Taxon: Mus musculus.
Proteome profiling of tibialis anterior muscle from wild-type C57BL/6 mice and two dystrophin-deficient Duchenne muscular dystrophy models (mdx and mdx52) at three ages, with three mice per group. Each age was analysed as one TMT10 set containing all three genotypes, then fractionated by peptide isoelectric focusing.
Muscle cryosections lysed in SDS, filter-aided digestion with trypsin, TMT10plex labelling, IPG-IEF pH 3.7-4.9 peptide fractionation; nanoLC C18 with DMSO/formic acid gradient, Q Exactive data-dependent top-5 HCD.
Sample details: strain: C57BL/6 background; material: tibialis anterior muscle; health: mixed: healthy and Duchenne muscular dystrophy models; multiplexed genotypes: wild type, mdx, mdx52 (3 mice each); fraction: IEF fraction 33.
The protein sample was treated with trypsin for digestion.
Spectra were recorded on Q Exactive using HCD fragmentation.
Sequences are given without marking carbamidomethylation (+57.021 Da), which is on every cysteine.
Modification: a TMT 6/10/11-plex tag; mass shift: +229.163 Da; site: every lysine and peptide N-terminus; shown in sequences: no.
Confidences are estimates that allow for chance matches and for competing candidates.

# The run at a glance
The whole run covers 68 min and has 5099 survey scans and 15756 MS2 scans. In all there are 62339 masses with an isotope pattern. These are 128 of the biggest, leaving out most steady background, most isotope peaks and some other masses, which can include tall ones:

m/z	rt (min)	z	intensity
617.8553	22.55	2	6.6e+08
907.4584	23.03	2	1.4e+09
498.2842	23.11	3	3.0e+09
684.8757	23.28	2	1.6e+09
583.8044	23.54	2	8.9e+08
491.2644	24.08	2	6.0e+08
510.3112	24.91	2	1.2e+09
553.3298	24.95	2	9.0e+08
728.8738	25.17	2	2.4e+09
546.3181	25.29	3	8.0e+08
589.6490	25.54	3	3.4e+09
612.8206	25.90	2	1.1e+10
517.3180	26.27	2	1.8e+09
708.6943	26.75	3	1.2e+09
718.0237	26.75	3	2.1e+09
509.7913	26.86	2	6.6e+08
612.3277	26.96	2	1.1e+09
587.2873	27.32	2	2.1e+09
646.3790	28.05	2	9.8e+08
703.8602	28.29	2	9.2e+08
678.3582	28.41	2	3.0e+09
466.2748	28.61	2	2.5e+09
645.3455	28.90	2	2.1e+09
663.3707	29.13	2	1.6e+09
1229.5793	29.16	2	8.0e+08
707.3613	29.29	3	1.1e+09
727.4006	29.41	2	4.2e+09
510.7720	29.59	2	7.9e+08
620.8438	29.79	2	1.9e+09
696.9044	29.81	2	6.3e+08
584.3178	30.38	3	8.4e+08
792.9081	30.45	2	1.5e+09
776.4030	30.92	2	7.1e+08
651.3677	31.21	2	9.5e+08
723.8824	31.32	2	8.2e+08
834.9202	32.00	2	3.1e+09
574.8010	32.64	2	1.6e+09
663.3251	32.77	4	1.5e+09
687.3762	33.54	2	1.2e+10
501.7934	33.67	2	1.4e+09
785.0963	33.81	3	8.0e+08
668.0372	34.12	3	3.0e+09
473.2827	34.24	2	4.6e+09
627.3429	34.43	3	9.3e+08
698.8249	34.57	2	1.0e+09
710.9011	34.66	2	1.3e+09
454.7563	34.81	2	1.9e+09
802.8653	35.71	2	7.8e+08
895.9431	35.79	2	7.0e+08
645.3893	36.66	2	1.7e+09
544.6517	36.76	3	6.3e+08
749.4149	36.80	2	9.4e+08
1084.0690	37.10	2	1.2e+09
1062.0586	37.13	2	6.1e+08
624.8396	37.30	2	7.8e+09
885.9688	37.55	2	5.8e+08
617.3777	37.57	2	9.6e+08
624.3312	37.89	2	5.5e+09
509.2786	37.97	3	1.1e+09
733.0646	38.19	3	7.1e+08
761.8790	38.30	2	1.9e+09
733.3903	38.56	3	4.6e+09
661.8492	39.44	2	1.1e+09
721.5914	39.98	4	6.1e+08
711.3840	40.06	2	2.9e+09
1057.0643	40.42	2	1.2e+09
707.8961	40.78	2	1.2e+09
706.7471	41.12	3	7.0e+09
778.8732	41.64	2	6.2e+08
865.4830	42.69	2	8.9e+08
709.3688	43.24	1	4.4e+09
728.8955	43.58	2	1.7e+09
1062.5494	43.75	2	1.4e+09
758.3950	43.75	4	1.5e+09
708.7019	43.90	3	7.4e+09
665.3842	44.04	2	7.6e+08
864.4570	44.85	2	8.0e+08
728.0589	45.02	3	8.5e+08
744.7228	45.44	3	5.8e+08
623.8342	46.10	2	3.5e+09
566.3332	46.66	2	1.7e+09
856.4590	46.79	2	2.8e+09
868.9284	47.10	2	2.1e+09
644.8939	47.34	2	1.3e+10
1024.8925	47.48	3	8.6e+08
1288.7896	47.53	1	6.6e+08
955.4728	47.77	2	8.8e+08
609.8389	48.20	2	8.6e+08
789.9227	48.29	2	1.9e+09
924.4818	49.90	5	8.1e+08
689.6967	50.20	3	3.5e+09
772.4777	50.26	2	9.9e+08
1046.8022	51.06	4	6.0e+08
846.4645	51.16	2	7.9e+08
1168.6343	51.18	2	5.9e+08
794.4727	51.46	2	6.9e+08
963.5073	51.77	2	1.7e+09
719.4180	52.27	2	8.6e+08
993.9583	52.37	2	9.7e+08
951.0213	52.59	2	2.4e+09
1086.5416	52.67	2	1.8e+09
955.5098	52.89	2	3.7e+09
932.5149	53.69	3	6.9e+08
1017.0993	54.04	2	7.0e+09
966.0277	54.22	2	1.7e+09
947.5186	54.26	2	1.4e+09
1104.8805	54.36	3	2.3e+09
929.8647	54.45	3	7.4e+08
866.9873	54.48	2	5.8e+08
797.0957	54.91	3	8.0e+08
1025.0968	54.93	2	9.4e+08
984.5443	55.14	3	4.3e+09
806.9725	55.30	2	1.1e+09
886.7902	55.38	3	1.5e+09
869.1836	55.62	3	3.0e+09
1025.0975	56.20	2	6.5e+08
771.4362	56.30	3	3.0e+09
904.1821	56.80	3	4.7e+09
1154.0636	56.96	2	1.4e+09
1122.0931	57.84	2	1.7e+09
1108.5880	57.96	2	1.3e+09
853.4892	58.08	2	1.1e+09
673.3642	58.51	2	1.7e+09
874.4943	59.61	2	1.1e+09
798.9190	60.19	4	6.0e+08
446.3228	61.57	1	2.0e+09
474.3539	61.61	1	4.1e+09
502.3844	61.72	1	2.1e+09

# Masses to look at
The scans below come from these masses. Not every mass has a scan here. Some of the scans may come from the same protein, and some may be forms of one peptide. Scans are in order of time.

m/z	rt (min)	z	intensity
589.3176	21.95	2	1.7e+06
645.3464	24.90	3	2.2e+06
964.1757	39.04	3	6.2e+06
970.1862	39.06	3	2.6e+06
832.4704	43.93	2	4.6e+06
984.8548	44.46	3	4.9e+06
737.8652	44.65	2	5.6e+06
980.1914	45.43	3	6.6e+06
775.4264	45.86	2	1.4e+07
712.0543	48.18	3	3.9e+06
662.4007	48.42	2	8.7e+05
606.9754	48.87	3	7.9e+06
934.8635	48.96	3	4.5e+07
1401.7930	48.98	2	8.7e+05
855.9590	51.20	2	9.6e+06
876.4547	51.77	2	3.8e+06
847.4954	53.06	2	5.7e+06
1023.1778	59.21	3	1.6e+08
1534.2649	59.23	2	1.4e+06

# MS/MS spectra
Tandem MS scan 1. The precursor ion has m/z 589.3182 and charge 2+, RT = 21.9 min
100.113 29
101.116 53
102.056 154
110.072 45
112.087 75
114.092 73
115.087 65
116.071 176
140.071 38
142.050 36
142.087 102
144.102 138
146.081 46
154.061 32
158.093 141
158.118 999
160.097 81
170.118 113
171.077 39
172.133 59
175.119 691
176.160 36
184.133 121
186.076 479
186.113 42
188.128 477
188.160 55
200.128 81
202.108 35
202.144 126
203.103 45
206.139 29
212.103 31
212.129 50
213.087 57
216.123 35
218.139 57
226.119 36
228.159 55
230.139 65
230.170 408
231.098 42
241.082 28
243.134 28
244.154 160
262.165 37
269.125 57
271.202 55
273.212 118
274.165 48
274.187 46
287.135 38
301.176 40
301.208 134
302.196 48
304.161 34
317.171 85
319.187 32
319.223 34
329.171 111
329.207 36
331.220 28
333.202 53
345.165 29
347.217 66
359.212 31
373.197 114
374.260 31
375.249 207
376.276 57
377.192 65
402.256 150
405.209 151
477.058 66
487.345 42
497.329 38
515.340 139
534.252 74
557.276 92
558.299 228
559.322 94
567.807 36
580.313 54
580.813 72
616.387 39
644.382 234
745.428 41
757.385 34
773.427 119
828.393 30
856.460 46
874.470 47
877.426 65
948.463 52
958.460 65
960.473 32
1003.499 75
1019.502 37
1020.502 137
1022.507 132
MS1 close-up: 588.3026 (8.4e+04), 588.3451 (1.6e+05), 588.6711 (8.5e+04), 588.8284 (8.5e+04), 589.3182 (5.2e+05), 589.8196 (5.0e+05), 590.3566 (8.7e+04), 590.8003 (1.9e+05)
Putative IDs:
1. ATLEQ(+0.98)TER (prob. 0.99)
Peak annotations:
* 175.119 = y1 +R
* 304.161 = y2 +E
* 405.209 = y3 +T
* 534.252 = y4 +Q(+0.98)
* 877.426 = y7 +TLE
* 301.208 = b1 +A
* 402.256 = b2 +T
* 515.340 = b3 +L
* 644.382 = b4 +E
* 773.427 = b5 +Q(+0.98)
* 874.470 = b6 +T
* 158.093 = y1-NH3
* 287.135 = y2-NH3
* 497.329 = b3-H2O
* 856.460 = b6-H2O
* 273.212 = a1
* 374.260 = a2
* 487.345 = a3
* 616.387 = a4
* 745.428 = a5
* 580.313 = parent-H2O++
* 102.056 = immonium E
* 112.087 = immonium R-NH3
* 230.170 = cleaved tag
* 580.813 = parent-H2O++ M+1

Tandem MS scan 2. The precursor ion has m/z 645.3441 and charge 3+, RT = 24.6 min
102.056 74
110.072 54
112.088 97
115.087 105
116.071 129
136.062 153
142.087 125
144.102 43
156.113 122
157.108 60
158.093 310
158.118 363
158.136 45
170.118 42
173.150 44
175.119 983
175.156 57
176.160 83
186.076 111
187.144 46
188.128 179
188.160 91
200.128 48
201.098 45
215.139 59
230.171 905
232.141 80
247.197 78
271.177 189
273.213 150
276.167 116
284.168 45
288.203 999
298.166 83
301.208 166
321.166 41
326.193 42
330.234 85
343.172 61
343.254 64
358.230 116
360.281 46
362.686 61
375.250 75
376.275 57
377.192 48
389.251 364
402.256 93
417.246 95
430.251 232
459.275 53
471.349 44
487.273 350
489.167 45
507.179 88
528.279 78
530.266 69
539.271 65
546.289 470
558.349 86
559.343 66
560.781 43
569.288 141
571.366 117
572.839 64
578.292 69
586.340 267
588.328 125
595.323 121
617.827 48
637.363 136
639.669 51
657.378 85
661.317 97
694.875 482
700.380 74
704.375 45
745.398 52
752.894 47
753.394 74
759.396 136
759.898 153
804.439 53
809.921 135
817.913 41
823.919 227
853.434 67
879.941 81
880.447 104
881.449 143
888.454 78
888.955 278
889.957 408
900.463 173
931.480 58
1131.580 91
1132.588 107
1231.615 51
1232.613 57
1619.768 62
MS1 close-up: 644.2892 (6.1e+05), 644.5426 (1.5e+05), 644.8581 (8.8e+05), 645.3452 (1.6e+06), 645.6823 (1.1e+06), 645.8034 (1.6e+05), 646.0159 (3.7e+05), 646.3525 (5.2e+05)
Putative IDs:
1. AEGVNSKEDEELR (prob. 0.99)
Peak annotations:
* 175.119 = y1 +R
* 288.203 = y2 +L
* 417.246 = y3 +E
* 546.289 = y4 +E
* 661.317 = y5 +D
* 617.827 = y8++ +SKE
* 752.894 = y11++ +GVN
* 301.208 = b1 +A
* 430.251 = b2 +E
* 487.273 = b3 +G
* 586.340 = b4 +V
* 700.380 = b5 +N
* 572.839 = b7++ +SK
* 637.363 = b8++ +E
* 694.875 = b9++ +D
* 759.396 = b10++ +E
* 823.919 = b11++ +E
* 157.108 = y1-H2O
* 158.093 = y1-NH3
* 271.177 = y2-NH3
* 528.279 = y4-H2O
* 273.213 = a1
* 402.256 = a2
* 459.275 = a3
* 558.349 = a4
* 639.669 = parent-NH3+++
* 559.343 = int(NSK)
* 102.056 = immonium E
* 112.088 = immonium R-NH3
* 230.171 = cleaved tag
* 753.394 = y11++ M+1
* 759.898 = b10++ M+1
Probably mixed in: QEVAQDTLR, 2+, precursor 644.86. Ions: y3 389.251, b4 657.378, b6 900.463, y8 931.480

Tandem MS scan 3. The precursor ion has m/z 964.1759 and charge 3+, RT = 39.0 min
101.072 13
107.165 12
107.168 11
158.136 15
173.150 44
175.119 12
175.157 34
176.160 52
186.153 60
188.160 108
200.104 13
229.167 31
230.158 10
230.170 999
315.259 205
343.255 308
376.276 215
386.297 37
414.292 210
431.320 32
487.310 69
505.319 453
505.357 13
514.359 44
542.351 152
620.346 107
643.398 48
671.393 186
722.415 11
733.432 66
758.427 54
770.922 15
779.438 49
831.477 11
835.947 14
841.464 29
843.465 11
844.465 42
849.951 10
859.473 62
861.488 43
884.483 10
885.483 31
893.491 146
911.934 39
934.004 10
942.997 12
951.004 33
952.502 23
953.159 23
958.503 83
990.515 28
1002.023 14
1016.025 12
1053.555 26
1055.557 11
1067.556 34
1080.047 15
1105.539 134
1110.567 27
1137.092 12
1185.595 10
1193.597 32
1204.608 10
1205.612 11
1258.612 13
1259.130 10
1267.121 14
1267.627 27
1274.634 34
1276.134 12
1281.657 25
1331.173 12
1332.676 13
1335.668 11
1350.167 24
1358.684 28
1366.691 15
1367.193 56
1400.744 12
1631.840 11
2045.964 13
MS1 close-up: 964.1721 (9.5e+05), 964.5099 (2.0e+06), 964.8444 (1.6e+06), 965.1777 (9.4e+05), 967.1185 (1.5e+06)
Putative IDs:
1. LAQESTMDVEND(-18.01)KQQLDEK (prob. 0.85)
2. anything else (prob. 0.15)
Peak annotations:
* 376.276 = y1 +K
* 505.319 = y2 +E
* 620.346 = y3 +D
* 733.432 = y4 +L
* 861.488 = y5 +Q
* 722.415 = y8++ +D(-18.01)KQ
* 779.438 = y9++ +N
* 893.491 = y11++ +VE
* 951.004 = y12++ +D
* 1110.567 = y15++ +STM
* 1274.634 = y18++ +AQE
* 343.255 = b1 +L
* 414.292 = b2 +A
* 542.351 = b3 +Q
* 671.393 = b4 +E
* 758.427 = b5 +S
* 859.473 = b6 +T
* 990.515 = b7 +M
* 1105.539 = b8 +D
* 1204.608 = b9 +V
* 1193.597 = b17++
* 487.310 = y2-H2O
* 844.465 = y5-NH3
* 770.922 = y9-NH3++
* 884.483 = y11-H2O++
* 841.464 = b6-H2O
* 315.259 = a1
* 386.297 = a2
* 514.359 = a3
* 643.398 = a4
* 831.477 = a6
* 958.503 = parent-NH3+++
* 200.104 = int(AQ)
* 101.072 = immonium Q
* 230.170 = cleaved tag
* 1205.612 = b9 M+1

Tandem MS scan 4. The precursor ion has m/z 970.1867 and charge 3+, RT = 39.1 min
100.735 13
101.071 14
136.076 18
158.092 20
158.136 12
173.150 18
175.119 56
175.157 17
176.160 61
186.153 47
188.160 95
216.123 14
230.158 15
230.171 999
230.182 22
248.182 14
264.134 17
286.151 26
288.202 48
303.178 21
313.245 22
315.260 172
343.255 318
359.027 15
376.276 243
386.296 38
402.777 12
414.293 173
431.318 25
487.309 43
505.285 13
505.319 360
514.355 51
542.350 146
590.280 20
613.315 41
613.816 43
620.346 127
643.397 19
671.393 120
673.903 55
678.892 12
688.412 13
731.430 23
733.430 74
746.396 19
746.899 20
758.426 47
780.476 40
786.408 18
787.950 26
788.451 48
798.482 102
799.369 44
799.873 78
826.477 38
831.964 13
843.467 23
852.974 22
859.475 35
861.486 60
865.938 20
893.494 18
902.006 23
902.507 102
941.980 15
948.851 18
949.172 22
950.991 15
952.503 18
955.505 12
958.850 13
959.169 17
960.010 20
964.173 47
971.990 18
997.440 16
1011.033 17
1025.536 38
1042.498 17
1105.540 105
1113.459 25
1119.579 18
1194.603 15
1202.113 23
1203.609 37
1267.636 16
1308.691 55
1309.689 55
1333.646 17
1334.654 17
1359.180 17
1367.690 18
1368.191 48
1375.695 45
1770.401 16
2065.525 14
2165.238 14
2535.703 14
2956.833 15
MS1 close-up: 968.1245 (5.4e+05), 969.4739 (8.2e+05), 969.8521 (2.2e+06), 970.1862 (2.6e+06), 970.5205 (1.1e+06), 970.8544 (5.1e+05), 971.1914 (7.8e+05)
Relative to scan 3, the neutral mass is about 18.03 Da heavier. Shared peaks include that scan's b5, b6, b8, y1, y2, y3, y4 and y5. Moved by the same mass, divided by the ion's charge: scan 3's y11++ to 902.507, y12++ to 960.010, y15++ to 1119.579.
Putative IDs:
1. LAQESTMDVENDKQQLDEK (prob. 0.90)
Peak annotations:
* 376.276 = y1 +K
* 505.319 = y2 +E
* 620.346 = y3 +D
* 733.430 = y4 +L
* 861.486 = y5 +Q
* 673.903 = y7++ +KQ
* 902.507 = y11++
* 960.010 = y12++ +D
* 1025.536 = y13++ +M
* 1119.579 = y15++ +ST
* 343.255 = b1 +L
* 414.293 = b2 +A
* 542.350 = b3 +Q
* 671.393 = b4 +E
* 758.426 = b5 +S
* 859.475 = b6 +T
* 1105.540 = b8 +MD
* 1333.646 = b10 +VE
* 487.309 = y2-H2O
* 893.494 = y11-H2O++
* 315.260 = a1
* 386.296 = a2
* 514.355 = a3
* 643.397 = a4
* 964.173 = parent-H2O+++
* 101.071 = immonium Q
* 230.171 = cleaved tag
* 1334.654 = b10 M+1

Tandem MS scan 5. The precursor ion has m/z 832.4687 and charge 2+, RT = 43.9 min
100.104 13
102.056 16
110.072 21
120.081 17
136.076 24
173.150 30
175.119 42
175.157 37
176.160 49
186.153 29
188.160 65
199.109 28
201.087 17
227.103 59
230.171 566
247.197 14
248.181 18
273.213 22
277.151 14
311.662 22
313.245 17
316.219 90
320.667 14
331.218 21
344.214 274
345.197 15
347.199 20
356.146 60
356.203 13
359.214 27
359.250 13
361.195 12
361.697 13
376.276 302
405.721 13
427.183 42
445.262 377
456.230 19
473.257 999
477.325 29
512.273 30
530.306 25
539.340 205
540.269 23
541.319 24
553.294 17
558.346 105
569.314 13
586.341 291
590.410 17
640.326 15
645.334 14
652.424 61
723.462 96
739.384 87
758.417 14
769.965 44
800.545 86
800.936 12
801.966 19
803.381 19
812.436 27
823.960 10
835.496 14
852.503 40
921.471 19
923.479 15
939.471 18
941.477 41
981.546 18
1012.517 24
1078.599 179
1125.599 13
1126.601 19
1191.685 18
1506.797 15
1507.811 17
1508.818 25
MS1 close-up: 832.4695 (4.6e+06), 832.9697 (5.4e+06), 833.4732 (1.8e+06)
Putative IDs:
1. NEIPEEALYK (prob. 0.99)
Peak annotations:
* 376.276 = y1 +K
* 539.340 = y2 +Y
* 652.424 = y3 +L
* 723.462 = y4 +A
* 852.503 = y5 +E
* 981.546 = y6 +E
* 1078.599 = y7 +P
* 1191.685 = y8 +I
* 344.214 = b1 +N
* 473.257 = b2 +E
* 586.341 = b3 +I
* 812.436 = b5 +PE
* 941.477 = b6 +E
* 1012.517 = b7 +A
* 1125.599 = b8 +L
* 359.250 = y1-NH3
* 456.230 = b2-NH3
* 569.314 = b3-NH3
* 316.219 = a1
* 445.262 = a2
* 558.346 = a3
* 823.960 = parent-NH3++
* 199.109 = int(PE-CO)
* 201.087 = int(EA)
* 227.103 = int(PE)
* 356.146 = int(PEE)
* 427.183 = int(PEEA)
* 540.269 = int(PEEAL)
* 102.056 = immonium E
* 136.076 = immonium Y
* 230.171 = cleaved tag

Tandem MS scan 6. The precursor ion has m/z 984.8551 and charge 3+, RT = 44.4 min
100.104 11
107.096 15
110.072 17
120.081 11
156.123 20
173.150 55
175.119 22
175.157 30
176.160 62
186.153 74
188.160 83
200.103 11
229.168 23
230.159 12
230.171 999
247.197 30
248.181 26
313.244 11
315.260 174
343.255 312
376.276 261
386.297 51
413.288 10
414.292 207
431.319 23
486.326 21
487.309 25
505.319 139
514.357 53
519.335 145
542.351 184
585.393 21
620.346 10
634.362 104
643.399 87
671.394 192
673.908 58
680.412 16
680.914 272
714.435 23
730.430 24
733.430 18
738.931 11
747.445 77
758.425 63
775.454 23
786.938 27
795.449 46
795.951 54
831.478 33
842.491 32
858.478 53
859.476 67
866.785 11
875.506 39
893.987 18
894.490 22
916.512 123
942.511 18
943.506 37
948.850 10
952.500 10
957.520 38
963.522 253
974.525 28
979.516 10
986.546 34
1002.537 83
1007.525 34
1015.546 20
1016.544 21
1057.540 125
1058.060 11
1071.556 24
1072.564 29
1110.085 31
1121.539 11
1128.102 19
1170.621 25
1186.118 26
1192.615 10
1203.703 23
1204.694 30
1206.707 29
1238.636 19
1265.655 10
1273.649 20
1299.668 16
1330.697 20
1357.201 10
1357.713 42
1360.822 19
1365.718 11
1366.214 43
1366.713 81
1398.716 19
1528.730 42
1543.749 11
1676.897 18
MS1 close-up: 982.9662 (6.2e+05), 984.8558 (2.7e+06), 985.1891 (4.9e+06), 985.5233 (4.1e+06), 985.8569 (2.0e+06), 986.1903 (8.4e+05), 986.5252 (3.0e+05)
Against scan 4, the neutral mass is about 44.01 Da heavier. Recurring here: scan 4's b1, b2, b3, b4, b5, b6, y1 and y2.
Putative IDs:
1. LAQESTM(+15.99)DVE(+14.02)NDKQQLD(+14.02)EK (prob. 0.70)
2. LAQESTM(+15.99)DVE(+14.02)NDKQQLDE(+14.02)K (prob. 0.15)
3. anything else (prob. 0.15)
Peak annotations, assuming the first:
* 376.276 = y1 +K
* 505.319 = y2 +E
* 634.362 = y3 +D(+14.02)
* 747.445 = y4 +L
* 875.506 = y5 +Q
* 1360.822 = y7 +KQ
* 680.914 = y7++
* 795.449 = y9++ +ND
* 916.512 = y11++ +VE(+14.02)
* 343.255 = b1 +L
* 414.292 = b2 +A
* 542.351 = b3 +Q
* 671.394 = b4 +E
* 758.425 = b5 +S
* 859.476 = b6 +T
* 1121.539 = b8 +M(+15.99)D
* 487.309 = y2-H2O
* 858.478 = y5-NH3
* 986.546 = y6-NH3
* 786.938 = y9-NH3++
* 942.511 = b7-CH4SO
* 1057.540 = b8-CH4SO
* 1299.668 = b10-CH4SO
* 1528.730 = b12-CH4SO
* 315.260 = a1
* 386.297 = a2
* 514.357 = a3
* 643.399 = a4
* 730.430 = a5
* 831.478 = a6
* 963.522 = parent-CH4SO+++
* 200.103 = int(AQ)
* 486.326 = int(KQ)
* 230.171 = cleaved tag
* 795.951 = y9++ M+1

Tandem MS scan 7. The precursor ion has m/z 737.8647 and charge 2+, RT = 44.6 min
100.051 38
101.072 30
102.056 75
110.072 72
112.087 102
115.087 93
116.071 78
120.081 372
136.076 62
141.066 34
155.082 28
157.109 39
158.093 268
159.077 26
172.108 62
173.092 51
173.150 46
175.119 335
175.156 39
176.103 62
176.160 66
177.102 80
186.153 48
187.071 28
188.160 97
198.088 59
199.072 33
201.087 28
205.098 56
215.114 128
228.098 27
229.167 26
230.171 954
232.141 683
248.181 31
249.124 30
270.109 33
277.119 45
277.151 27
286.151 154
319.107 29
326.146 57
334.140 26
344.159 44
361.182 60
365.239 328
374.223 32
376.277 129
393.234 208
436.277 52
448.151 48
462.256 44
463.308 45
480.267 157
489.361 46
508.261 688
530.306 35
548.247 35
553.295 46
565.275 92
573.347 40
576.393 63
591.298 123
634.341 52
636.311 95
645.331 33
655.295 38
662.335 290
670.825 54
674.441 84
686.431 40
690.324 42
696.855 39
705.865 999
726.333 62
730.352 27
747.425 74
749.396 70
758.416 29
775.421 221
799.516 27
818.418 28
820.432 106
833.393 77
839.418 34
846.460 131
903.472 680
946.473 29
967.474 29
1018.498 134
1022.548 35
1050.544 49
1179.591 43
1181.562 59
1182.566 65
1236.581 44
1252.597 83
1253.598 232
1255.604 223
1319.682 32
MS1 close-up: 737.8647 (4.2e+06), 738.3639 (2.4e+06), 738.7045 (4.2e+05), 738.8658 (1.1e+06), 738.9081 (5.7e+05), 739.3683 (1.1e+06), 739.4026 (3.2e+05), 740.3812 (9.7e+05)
Putative IDs:
1. YDM(+15.99)ALAGFEGR (prob. 0.99)
Peak annotations:
* 175.119 = y1 +R
* 232.141 = y2 +G
* 361.182 = y3 +E
* 565.275 = y5 +GF
* 636.311 = y6 +A
* 749.396 = y7 +L
* 820.432 = y8 +A
* 393.234 = b1 +Y
* 508.261 = b2 +D
* 655.295 = b3 +M(+15.99)
* 726.333 = b4 +A
* 839.418 = b5 +L
* 967.474 = b7 +AG
* 157.109 = y1-H2O
* 158.093 = y1-NH3
* 215.114 = y2-NH3
* 344.159 = y3-NH3
* 548.247 = y5-NH3
* 903.472 = y9-CH4SO
* 1018.498 = y10-CH4SO
* 591.298 = b3-CH4SO
* 662.335 = b4-CH4SO
* 775.421 = b5-CH4SO
* 846.460 = b6-CH4SO
* 1050.544 = b8-CH4SO
* 1179.591 = b9-CH4SO
* 365.239 = a1
* 480.267 = a2
* 705.865 = parent-CH4SO++
* 334.140 = int(GFE)
* 102.056 = immonium E
* 112.087 = immonium R-NH3
* 120.081 = immonium F
* 136.076 = immonium Y
* 230.171 = cleaved tag

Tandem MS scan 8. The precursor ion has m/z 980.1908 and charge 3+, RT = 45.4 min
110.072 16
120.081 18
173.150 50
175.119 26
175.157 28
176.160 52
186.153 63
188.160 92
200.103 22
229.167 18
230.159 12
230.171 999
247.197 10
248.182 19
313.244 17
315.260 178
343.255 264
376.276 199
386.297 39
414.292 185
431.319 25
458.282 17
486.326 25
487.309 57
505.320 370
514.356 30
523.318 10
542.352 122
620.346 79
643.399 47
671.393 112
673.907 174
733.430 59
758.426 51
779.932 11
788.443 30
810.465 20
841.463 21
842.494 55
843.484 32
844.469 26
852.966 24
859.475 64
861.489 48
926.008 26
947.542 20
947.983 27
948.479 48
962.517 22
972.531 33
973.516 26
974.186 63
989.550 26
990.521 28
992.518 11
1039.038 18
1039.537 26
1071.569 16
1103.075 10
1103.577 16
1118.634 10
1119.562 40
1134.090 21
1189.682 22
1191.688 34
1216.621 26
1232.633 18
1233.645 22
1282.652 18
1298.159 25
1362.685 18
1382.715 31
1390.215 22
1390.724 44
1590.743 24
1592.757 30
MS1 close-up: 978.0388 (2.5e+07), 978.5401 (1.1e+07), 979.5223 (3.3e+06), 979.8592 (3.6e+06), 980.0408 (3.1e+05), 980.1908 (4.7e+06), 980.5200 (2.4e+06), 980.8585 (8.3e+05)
Putative IDs: unknown

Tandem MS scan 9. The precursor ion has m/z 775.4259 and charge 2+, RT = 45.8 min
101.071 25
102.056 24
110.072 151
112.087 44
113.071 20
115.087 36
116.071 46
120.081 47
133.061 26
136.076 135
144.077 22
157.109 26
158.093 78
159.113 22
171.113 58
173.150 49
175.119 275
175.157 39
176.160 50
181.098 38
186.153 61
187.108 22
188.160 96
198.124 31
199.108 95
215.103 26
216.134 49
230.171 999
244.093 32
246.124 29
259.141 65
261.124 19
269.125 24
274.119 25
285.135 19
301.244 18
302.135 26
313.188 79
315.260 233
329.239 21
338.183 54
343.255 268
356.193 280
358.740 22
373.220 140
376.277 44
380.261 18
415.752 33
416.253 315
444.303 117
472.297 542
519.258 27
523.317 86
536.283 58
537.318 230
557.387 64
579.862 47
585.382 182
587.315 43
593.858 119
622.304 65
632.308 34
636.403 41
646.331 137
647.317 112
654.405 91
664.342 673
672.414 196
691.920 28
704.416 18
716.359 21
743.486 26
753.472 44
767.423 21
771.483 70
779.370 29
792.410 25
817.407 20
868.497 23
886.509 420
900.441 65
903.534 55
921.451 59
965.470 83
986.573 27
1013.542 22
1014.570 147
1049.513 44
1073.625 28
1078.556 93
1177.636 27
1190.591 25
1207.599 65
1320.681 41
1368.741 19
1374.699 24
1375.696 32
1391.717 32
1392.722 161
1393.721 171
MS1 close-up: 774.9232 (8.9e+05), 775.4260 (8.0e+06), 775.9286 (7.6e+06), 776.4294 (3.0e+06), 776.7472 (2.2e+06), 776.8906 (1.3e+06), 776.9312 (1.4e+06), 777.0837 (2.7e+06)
Putative IDs:
1. LEISVDQYPTR (prob. 0.99)
Peak annotations:
* 175.119 = y1 +R
* 373.220 = y3 +PT
* 536.283 = y4 +Y
* 664.342 = y5 +Q
* 779.370 = y6 +D
* 965.470 = y8 +SV
* 1078.556 = y9 +I
* 1207.599 = y10 +E
* 343.255 = b1 +L
* 472.297 = b2 +E
* 585.382 = b3 +I
* 672.414 = b4 +S
* 771.483 = b5 +V
* 886.509 = b6 +D
* 1014.570 = b7 +Q
* 1177.636 = b8 +Y
* 157.109 = y1-H2O
* 158.093 = y1-NH3
* 259.141 = y2-NH3
* 356.193 = y3-NH3
* 519.258 = y4-NH3
* 646.331 = y5-H2O
* 647.317 = y5-NH3
* 654.405 = b4-H2O
* 753.472 = b5-H2O
* 868.497 = b6-H2O
* 315.260 = a1
* 444.303 = a2
* 557.387 = a3
* 743.486 = a5
* 986.573 = a7
* 159.113 = int(SV-CO)
* 171.113 = int(PT-CO)
* 181.098 = int(PT-H2O)
* 187.108 = int(SV)
* 199.108 = int(PT)
* 215.103 = int(VD)
* 244.093 = int(DQ)
* 261.124 = int(YP)
* 302.135 = int(SVD)
* 101.071 = immonium Q
* 102.056 = immonium E
* 112.087 = immonium R-NH3
* 136.076 = immonium Y
* 230.171 = cleaved tag

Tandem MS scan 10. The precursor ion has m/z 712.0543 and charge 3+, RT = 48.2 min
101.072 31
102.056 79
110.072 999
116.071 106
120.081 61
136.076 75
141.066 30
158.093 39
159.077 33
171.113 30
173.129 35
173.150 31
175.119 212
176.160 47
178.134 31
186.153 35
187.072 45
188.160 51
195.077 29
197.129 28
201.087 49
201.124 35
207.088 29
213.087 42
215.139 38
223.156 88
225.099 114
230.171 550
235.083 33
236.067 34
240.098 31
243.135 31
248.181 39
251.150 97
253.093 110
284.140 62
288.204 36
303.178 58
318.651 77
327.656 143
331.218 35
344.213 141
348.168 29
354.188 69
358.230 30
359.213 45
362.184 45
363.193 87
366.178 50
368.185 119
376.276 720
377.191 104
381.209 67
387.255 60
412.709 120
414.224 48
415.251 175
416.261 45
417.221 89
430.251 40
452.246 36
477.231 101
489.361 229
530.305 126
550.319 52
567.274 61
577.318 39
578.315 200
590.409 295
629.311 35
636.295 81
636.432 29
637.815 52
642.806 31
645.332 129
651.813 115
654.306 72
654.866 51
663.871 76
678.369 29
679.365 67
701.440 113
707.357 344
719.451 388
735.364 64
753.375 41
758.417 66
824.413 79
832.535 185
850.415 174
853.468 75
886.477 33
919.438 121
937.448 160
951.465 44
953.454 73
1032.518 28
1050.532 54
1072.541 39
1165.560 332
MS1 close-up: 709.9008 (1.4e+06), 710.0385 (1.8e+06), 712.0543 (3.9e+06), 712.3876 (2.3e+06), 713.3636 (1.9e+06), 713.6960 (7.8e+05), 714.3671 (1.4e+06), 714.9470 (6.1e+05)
Putative IDs:
1. NAYEE(+14.02)SLDHLETLK (prob. 0.90)
Peak annotations:
* 376.276 = y1 +K
* 489.361 = y2 +L
* 590.409 = y3 +T
* 719.451 = y4 +E
* 832.535 = y5 +L
* 344.213 = b1 +N
* 415.251 = b2 +A
* 578.315 = b3 +Y
* 707.357 = b4 +E
* 850.415 = b5 +E(+14.02)
* 937.448 = b6 +S
* 1050.532 = b7 +L
* 1165.560 = b8 +D
* 651.813 = b9++ +H
* 701.440 = y4-H2O
* 919.438 = b6-H2O
* 1032.518 = b7-H2O
* 642.806 = b9-H2O++
* 387.255 = a2
* 550.319 = a3
* 679.365 = a4
* 173.129 = int(SL-CO)
* 197.129 = int(TL-H2O)
* 201.124 = int(SL)
* 215.139 = int(TL)
* 223.156 = int(HL-CO)
* 225.099 = int(DH-CO)
* 243.135 = int(LE)
* 251.150 = int(HL)
* 253.093 = int(DH)
* 366.178 = int(LDH)
* 102.056 = immonium E
* 110.072 = immonium H
* 136.076 = immonium Y
* 230.171 = cleaved tag

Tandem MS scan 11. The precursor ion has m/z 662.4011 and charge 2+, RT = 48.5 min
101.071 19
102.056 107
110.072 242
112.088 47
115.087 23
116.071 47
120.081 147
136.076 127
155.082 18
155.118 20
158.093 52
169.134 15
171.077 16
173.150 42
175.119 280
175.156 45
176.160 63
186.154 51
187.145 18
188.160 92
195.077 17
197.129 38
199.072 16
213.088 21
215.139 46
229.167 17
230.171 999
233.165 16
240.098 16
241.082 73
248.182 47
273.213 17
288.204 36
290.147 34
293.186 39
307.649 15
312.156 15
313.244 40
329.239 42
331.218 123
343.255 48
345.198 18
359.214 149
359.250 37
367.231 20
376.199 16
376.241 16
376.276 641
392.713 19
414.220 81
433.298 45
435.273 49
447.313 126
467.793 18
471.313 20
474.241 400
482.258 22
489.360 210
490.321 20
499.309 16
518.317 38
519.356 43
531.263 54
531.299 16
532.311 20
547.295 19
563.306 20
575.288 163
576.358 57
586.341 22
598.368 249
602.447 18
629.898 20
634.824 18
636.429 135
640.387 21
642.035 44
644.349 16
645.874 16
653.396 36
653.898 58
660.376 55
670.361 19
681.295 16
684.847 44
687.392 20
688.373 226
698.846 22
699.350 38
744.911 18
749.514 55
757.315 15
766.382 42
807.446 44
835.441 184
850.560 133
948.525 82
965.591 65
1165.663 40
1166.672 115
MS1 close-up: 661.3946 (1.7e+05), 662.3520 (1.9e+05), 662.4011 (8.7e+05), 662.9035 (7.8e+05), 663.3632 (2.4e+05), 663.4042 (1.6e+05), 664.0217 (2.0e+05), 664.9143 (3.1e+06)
Putative IDs:
1. EDTLFLK (prob. 0.99)
Peak annotations:
* 376.276 = y1 +K
* 489.360 = y2 +L
* 636.429 = y3 +F
* 749.514 = y4 +L
* 850.560 = y5 +T
* 965.591 = y6 +D
* 359.214 = b1 +E
* 474.241 = b2 +D
* 575.288 = b3 +T
* 688.373 = b4 +L
* 835.441 = b5 +F
* 948.525 = b6 +L
* 359.250 = y1-NH3
* 670.361 = b4-H2O
* 331.218 = a1
* 547.295 = a3
* 660.376 = a4
* 807.446 = a5
* 653.396 = parent-H2O++
* 102.056 = immonium E
* 120.081 = immonium F
* 230.171 = cleaved tag
* 653.898 = parent-H2O++ M+1

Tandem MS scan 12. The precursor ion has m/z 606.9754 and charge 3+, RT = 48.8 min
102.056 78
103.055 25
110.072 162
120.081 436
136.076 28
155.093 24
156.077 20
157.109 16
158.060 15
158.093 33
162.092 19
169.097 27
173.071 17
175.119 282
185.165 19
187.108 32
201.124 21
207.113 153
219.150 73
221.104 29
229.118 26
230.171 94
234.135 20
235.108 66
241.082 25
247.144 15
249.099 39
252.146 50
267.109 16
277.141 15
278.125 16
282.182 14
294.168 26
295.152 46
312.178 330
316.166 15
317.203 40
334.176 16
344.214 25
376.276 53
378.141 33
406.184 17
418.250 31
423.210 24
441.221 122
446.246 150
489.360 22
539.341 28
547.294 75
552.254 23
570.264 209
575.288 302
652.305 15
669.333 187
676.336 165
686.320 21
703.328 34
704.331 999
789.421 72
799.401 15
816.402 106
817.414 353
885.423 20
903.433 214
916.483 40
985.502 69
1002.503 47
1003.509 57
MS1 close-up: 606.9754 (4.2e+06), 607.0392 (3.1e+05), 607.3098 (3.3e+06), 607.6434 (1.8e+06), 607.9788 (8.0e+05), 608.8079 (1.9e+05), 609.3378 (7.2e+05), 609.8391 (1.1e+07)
Putative IDs:
1. SEEEIVSFVEEHR (prob. 0.99)
Peak annotations:
* 175.119 = y1 +R
* 312.178 = y2 +H
* 441.221 = y3 +E
* 570.264 = y4 +E
* 669.333 = y5 +V
* 816.402 = y6 +F
* 903.433 = y7 +S
* 1002.503 = y8 +V
* 317.203 = b1 +S
* 446.246 = b2 +E
* 575.288 = b3 +E
* 704.331 = b4 +E
* 817.414 = b5 +I
* 916.483 = b6 +V
* 1003.509 = b7 +S
* 157.109 = y1-H2O
* 158.093 = y1-NH3
* 294.168 = y2-H2O
* 295.152 = y2-NH3
* 423.210 = y3-H2O
* 552.254 = y4-H2O
* 652.305 = y5-NH3
* 885.423 = y7-H2O
* 686.320 = b4-H2O
* 799.401 = b5-H2O
* 985.502 = b7-H2O
* 418.250 = a2
* 547.294 = a3
* 676.336 = a4
* 789.421 = a5
* 169.097 = int(VS-H2O)
* 187.108 = int(VS)
* 201.124 = int(VE-CO)
* 207.113 = int(SF-CO)
* 219.150 = int(FV-CO)
* 229.118 = int(VE)
* 235.108 = int(SF)
* 247.144 = int(FV)
* 249.099 = int(EH-H2O)
* 267.109 = int(EH)
* 316.166 = int(VSF-H2O)
* 334.176 = int(VSF)
* 102.056 = immonium E
* 110.072 = immonium H
* 120.081 = immonium F
* 230.171 = cleaved tag

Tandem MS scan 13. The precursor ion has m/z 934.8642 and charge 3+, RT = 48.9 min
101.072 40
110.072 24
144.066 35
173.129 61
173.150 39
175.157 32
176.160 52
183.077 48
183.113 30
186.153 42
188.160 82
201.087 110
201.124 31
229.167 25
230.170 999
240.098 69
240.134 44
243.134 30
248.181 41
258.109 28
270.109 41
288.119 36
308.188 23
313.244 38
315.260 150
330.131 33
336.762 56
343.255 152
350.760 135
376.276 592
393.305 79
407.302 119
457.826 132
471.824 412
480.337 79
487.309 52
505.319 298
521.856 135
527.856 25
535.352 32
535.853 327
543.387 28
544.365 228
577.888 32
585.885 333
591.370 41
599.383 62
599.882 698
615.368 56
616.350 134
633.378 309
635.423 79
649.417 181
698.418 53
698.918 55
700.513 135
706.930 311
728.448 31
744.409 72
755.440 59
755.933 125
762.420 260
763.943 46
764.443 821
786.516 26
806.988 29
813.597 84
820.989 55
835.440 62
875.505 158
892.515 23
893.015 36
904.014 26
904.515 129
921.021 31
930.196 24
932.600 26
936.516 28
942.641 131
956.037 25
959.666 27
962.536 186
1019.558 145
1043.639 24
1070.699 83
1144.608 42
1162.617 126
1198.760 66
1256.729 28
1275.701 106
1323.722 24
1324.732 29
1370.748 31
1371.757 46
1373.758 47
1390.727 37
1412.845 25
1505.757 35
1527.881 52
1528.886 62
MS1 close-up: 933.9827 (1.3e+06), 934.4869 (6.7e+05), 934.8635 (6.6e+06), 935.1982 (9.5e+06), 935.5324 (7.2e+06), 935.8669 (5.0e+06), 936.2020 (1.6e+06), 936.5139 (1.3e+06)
Putative IDs:
1. IKLEQQVDDLE(+14.02)GSLEQEK (prob. 0.90)
Peak annotations:
* 376.276 = y1 +K
* 505.319 = y2 +E
* 633.378 = y3 +Q
* 762.420 = y4 +E
* 875.505 = y5 +L
* 962.536 = y6 +S
* 1019.558 = y7 +G
* 1162.617 = y8 +E(+14.02)
* 1275.701 = y9 +L
* 1390.727 = y10 +D
* 1505.757 = y11 +D
* 343.255 = b1 +I
* 700.513 = b2 +K
* 350.760 = b2++
* 813.597 = b3 +L
* 407.302 = b3++
* 942.641 = b4 +E
* 471.824 = b4++
* 1070.699 = b5 +Q
* 535.853 = b5++
* 1198.760 = b6 +Q
* 599.882 = b6++
* 649.417 = b7++ +V
* 1412.845 = b8 +D
* 706.930 = b8++
* 1527.881 = b9 +D
* 764.443 = b9++
* 820.989 = b10++ +L
* 892.515 = b11++ +E(+14.02)
* 921.021 = b12++ +G
* 487.309 = y2-H2O
* 615.368 = y3-H2O
* 616.350 = y3-NH3
* 308.188 = y3-H2O++
* 744.409 = y4-H2O
* 1144.608 = y8-H2O
* 591.370 = b6-NH3++
* 698.418 = b8-NH3++
* 755.440 = b9-H2O++
* 755.933 = b9-NH3++
* 956.037 = b13-NH3++
* 315.260 = a1
* 173.129 = int(SL-CO)
* 183.077 = int(E(+14.02)G-H2O)
* 183.113 = int(SL-H2O)
* 201.087 = int(E(+14.02)G)
* 201.124 = int(SL)
* 240.098 = int(EQ-H2O)
* 243.134 = int(LE)
* 258.109 = int(EQ)
* 270.109 = int(E(+14.02)GS-H2O)
* 288.119 = int(E(+14.02)GS)
* 330.131 = int(VDD)
* 728.448 = int(KLEQ)
* 101.072 = immonium Q
* 230.170 = cleaved tag
* 698.918 = b8-NH3++ M+1
* 893.015 = b11++ M+1
* 1528.886 = b9 M+1

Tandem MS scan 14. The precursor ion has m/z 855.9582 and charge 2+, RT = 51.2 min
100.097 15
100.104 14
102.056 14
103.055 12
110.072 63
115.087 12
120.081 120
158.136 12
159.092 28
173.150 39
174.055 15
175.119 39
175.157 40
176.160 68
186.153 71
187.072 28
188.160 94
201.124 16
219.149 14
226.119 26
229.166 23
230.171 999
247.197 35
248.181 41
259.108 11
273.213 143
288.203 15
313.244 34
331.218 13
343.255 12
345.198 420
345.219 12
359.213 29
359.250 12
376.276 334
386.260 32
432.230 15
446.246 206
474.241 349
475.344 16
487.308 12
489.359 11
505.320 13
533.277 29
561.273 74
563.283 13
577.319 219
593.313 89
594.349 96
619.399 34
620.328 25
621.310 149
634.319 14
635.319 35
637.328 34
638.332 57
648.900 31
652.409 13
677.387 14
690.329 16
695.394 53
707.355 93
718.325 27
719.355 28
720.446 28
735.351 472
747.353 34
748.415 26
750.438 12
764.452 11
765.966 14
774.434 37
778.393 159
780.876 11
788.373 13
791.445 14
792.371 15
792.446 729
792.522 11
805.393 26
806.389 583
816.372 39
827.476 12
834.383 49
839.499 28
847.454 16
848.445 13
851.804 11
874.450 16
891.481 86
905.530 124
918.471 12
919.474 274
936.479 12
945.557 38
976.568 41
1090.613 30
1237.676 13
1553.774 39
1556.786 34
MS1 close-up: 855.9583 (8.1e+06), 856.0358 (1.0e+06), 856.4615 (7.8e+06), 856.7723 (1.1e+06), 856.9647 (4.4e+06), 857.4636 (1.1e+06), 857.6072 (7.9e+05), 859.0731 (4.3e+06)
Putative IDs:
1. DEFNALPTW(+31.99)K (prob. 0.90)
Peak annotations:
* 376.276 = y1 +K
* 594.349 = y2 +W(+31.99)
* 695.394 = y3 +T
* 792.446 = y4 +P
* 905.530 = y5 +L
* 976.568 = y6 +A
* 1090.613 = y7 +N
* 1237.676 = y8 +F
* 345.198 = b1 +D
* 474.241 = b2 +E
* 621.310 = b3 +F
* 735.351 = b4 +N
* 806.389 = b5 +A
* 919.474 = b6 +L
* 359.250 = y1-NH3
* 577.319 = y2-NH3
* 677.387 = y3-H2O
* 774.434 = y4-H2O
* 718.325 = b4-NH3
* 788.373 = b5-H2O
* 446.246 = a2
* 593.313 = a3
* 707.355 = a4
* 778.393 = a5
* 891.481 = a6
* 847.454 = parent-NH3++
* 102.056 = immonium E
* 120.081 = immonium F
* 159.092 = immonium W
* 230.171 = cleaved tag

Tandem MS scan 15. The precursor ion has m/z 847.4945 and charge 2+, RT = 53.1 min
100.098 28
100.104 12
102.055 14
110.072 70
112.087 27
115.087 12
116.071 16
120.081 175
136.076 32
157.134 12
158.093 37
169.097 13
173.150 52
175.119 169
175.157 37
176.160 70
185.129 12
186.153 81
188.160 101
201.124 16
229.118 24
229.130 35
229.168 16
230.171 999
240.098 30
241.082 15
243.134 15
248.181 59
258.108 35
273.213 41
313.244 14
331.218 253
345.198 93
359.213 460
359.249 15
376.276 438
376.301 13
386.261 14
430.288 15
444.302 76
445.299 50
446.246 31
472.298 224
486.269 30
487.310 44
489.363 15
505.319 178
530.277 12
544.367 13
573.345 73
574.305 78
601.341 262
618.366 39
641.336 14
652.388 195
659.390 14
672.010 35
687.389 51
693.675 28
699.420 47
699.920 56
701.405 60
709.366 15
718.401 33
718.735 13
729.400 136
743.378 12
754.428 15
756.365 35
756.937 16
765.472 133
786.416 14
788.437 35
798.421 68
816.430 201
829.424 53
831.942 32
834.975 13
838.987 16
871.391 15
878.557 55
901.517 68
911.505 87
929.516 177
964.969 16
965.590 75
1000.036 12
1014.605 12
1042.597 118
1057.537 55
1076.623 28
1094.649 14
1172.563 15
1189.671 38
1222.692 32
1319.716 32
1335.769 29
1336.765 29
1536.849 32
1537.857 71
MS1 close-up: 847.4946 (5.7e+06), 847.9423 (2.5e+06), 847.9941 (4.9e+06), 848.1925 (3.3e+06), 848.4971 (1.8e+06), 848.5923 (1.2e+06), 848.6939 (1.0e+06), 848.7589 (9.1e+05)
Putative IDs:
1. ELEQSLLFEK (prob. 0.99)
Peak annotations:
* 376.276 = y1 +K
* 505.319 = y2 +E
* 652.388 = y3 +F
* 765.472 = y4 +L
* 878.557 = y5 +L
* 965.590 = y6 +S
* 1222.692 = y8 +EQ
* 1335.769 = y9 +L
* 359.213 = b1 +E
* 472.298 = b2 +L
* 601.341 = b3 +E
* 729.400 = b4 +Q
* 816.430 = b5 +S
* 929.516 = b6 +L
* 1042.597 = b7 +L
* 1189.671 = b8 +F
* 359.249 = y1-NH3
* 487.310 = y2-H2O
* 1076.623 = y7-NH3
* 659.390 = y9-H2O++
* 798.421 = b5-H2O
* 911.505 = b6-H2O
* 331.218 = a1
* 444.302 = a2
* 573.345 = a3
* 701.405 = a4
* 788.437 = a5
* 901.517 = a6
* 1014.605 = a7
* 838.987 = parent-NH3++
* 201.124 = int(SL)
* 240.098 = int(EQ-H2O)
* 243.134 = int(LE)
* 258.108 = int(EQ)
* 102.055 = immonium E
* 120.081 = immonium F
* 230.171 = cleaved tag
* 1336.765 = y9 M+1

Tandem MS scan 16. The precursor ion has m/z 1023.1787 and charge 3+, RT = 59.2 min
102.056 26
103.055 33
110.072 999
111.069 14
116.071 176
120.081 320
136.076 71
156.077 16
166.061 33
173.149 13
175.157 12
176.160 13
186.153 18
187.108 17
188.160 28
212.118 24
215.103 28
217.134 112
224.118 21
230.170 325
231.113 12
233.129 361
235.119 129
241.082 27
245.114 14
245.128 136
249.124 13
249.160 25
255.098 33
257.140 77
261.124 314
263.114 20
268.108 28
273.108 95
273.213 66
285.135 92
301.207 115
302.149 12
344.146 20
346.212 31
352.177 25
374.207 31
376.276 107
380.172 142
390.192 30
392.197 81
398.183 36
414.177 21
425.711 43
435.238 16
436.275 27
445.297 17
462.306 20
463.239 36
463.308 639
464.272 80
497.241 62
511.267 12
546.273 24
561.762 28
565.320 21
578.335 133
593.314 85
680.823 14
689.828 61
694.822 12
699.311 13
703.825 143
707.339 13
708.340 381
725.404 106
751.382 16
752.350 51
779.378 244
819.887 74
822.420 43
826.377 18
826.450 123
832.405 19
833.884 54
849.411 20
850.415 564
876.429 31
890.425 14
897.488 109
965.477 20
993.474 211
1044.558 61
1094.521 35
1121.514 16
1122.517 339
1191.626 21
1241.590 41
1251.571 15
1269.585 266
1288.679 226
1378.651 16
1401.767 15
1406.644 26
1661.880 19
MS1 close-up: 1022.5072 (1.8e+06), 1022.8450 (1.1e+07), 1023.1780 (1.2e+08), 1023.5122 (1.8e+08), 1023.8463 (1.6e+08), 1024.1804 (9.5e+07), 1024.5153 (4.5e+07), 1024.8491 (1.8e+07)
Putative IDs:
1. AYEDAAE(+14.02)EFHPYIPFFATFDSK (prob. 0.90)
Peak annotations:
* 376.276 = y1 +K
* 463.308 = y2 +S
* 578.335 = y3 +D
* 725.404 = y4 +F
* 826.450 = y5 +T
* 897.488 = y6 +A
* 1044.558 = y7 +F
* 1191.626 = y8 +F
* 1288.679 = y9 +P
* 1401.767 = y10 +I
* 1661.880 = y12 +PY
* 301.207 = b1 +A
* 464.272 = b2 +Y
* 593.314 = b3 +E
* 708.340 = b4 +D
* 779.378 = b5 +A
* 850.415 = b6 +A
* 993.474 = b7 +E(+14.02)
* 1122.517 = b8 +E
* 1269.585 = b9 +F
* 1406.644 = b10 +H
* 703.825 = b10++
* 752.350 = b11++ +P
* 833.884 = b12++ +Y
* 890.425 = b13++ +I
* 445.297 = y2-H2O
* 832.405 = b6-H2O
* 1251.571 = b9-H2O
* 694.822 = b10-H2O++
* 273.213 = a1
* 436.275 = a2
* 565.320 = a3
* 751.382 = a5
* 822.420 = a6
* 965.477 = a7
* 1094.521 = a8
* 1241.590 = a9
* 1378.651 = a10
* 187.108 = int(AE(+14.02)-CO)
* 215.103 = int(AE(+14.02))
* 217.134 = int(PF-CO)
* 231.113 = int(TF-H2O)
* 233.129 = int(PY-CO)
* 235.119 = int(HP)
* 245.114 = int(E(+14.02)E-CO)
* 245.128 = int(PF)
* 249.124 = int(TF)
* 255.098 = int(E(+14.02)E-H2O)
* 257.140 = int(FH-CO)
* 261.124 = int(PY)
* 273.108 = int(E(+14.02)E)
* 285.135 = int(FH)
* 344.146 = int(AE(+14.02)E)
* 374.207 = int(PYI)
* 392.197 = int(PFF)
* 398.183 = int(HPY)
* 414.177 = int(EFH)
* 511.267 = int(HPYI)
* 102.056 = immonium E
* 110.072 = immonium H
* 120.081 = immonium F
* 136.076 = immonium Y
* 230.170 = cleaved tag

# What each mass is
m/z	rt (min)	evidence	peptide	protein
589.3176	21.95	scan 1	ATLEQ(+0.98)TER	Myh1 (or a close relative)
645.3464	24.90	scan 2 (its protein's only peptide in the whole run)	AEGVNSKEDEELR	Eif2b5 (rests on one peptide)
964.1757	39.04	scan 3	LAQESTMDVEND(-18.01)KQQLDEK	Myh1
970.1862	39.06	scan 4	LAQESTMDVENDKQQLDEK	Myh1
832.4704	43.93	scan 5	NEIPEEALYK	Atp2b1
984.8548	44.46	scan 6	LAQESTM(+15.99)DVE(+14.02)NDKQQLD(+14.02)EK (site uncertain)	Myh1
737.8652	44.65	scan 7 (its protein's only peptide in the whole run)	YDM(+15.99)ALAGFEGR	Kbtbd13 (rests on one peptide)
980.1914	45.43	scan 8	not assigned	-
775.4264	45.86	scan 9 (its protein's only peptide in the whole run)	LEISVDQYPTR	Cspg4 (rests on one peptide)
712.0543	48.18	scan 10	NAYEE(+14.02)SLDHLETLK	Myh1
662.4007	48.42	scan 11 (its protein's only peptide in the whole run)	EDTLFLK	Tax1bp1 (rests on one peptide)
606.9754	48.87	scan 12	SEEEIVSFVEEHR	Casq1
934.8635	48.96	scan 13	IKLEQQVDDLE(+14.02)GSLEQEK	Myh1 (or a close relative)
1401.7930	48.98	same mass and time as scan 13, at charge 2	IKLEQQVDDLE(+14.02)GSLEQEK	Myh1 (or a close relative)
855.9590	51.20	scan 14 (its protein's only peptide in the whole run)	DEFNALPTW(+31.99)K	Svil (rests on one peptide)
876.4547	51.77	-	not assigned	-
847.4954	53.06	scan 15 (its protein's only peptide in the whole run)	ELEQSLLFEK	Clip1 (rests on one peptide)
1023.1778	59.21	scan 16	AYEDAAE(+14.02)EFHPYIPFFATFDSK	Casq1
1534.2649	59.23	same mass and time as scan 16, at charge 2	AYEDAAE(+14.02)EFHPYIPFFATFDSK	Casq1

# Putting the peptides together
- Scans 1, 3, 4, 6, 10 and 13: 4 peptides of Myosin-1 (Myh1, Q5SX40). These scans cover residues 1032-1049, 1068-1086, 1493-1506 and 1697-1704 of its 1942 residues. 2 of the peptides could also come from a close relative.
- Scans 12 and 16: 2 peptides of Calsequestrin-1 (Casq1, O09165). These scans cover residues 196-217 and 248-260 of its 405 residues.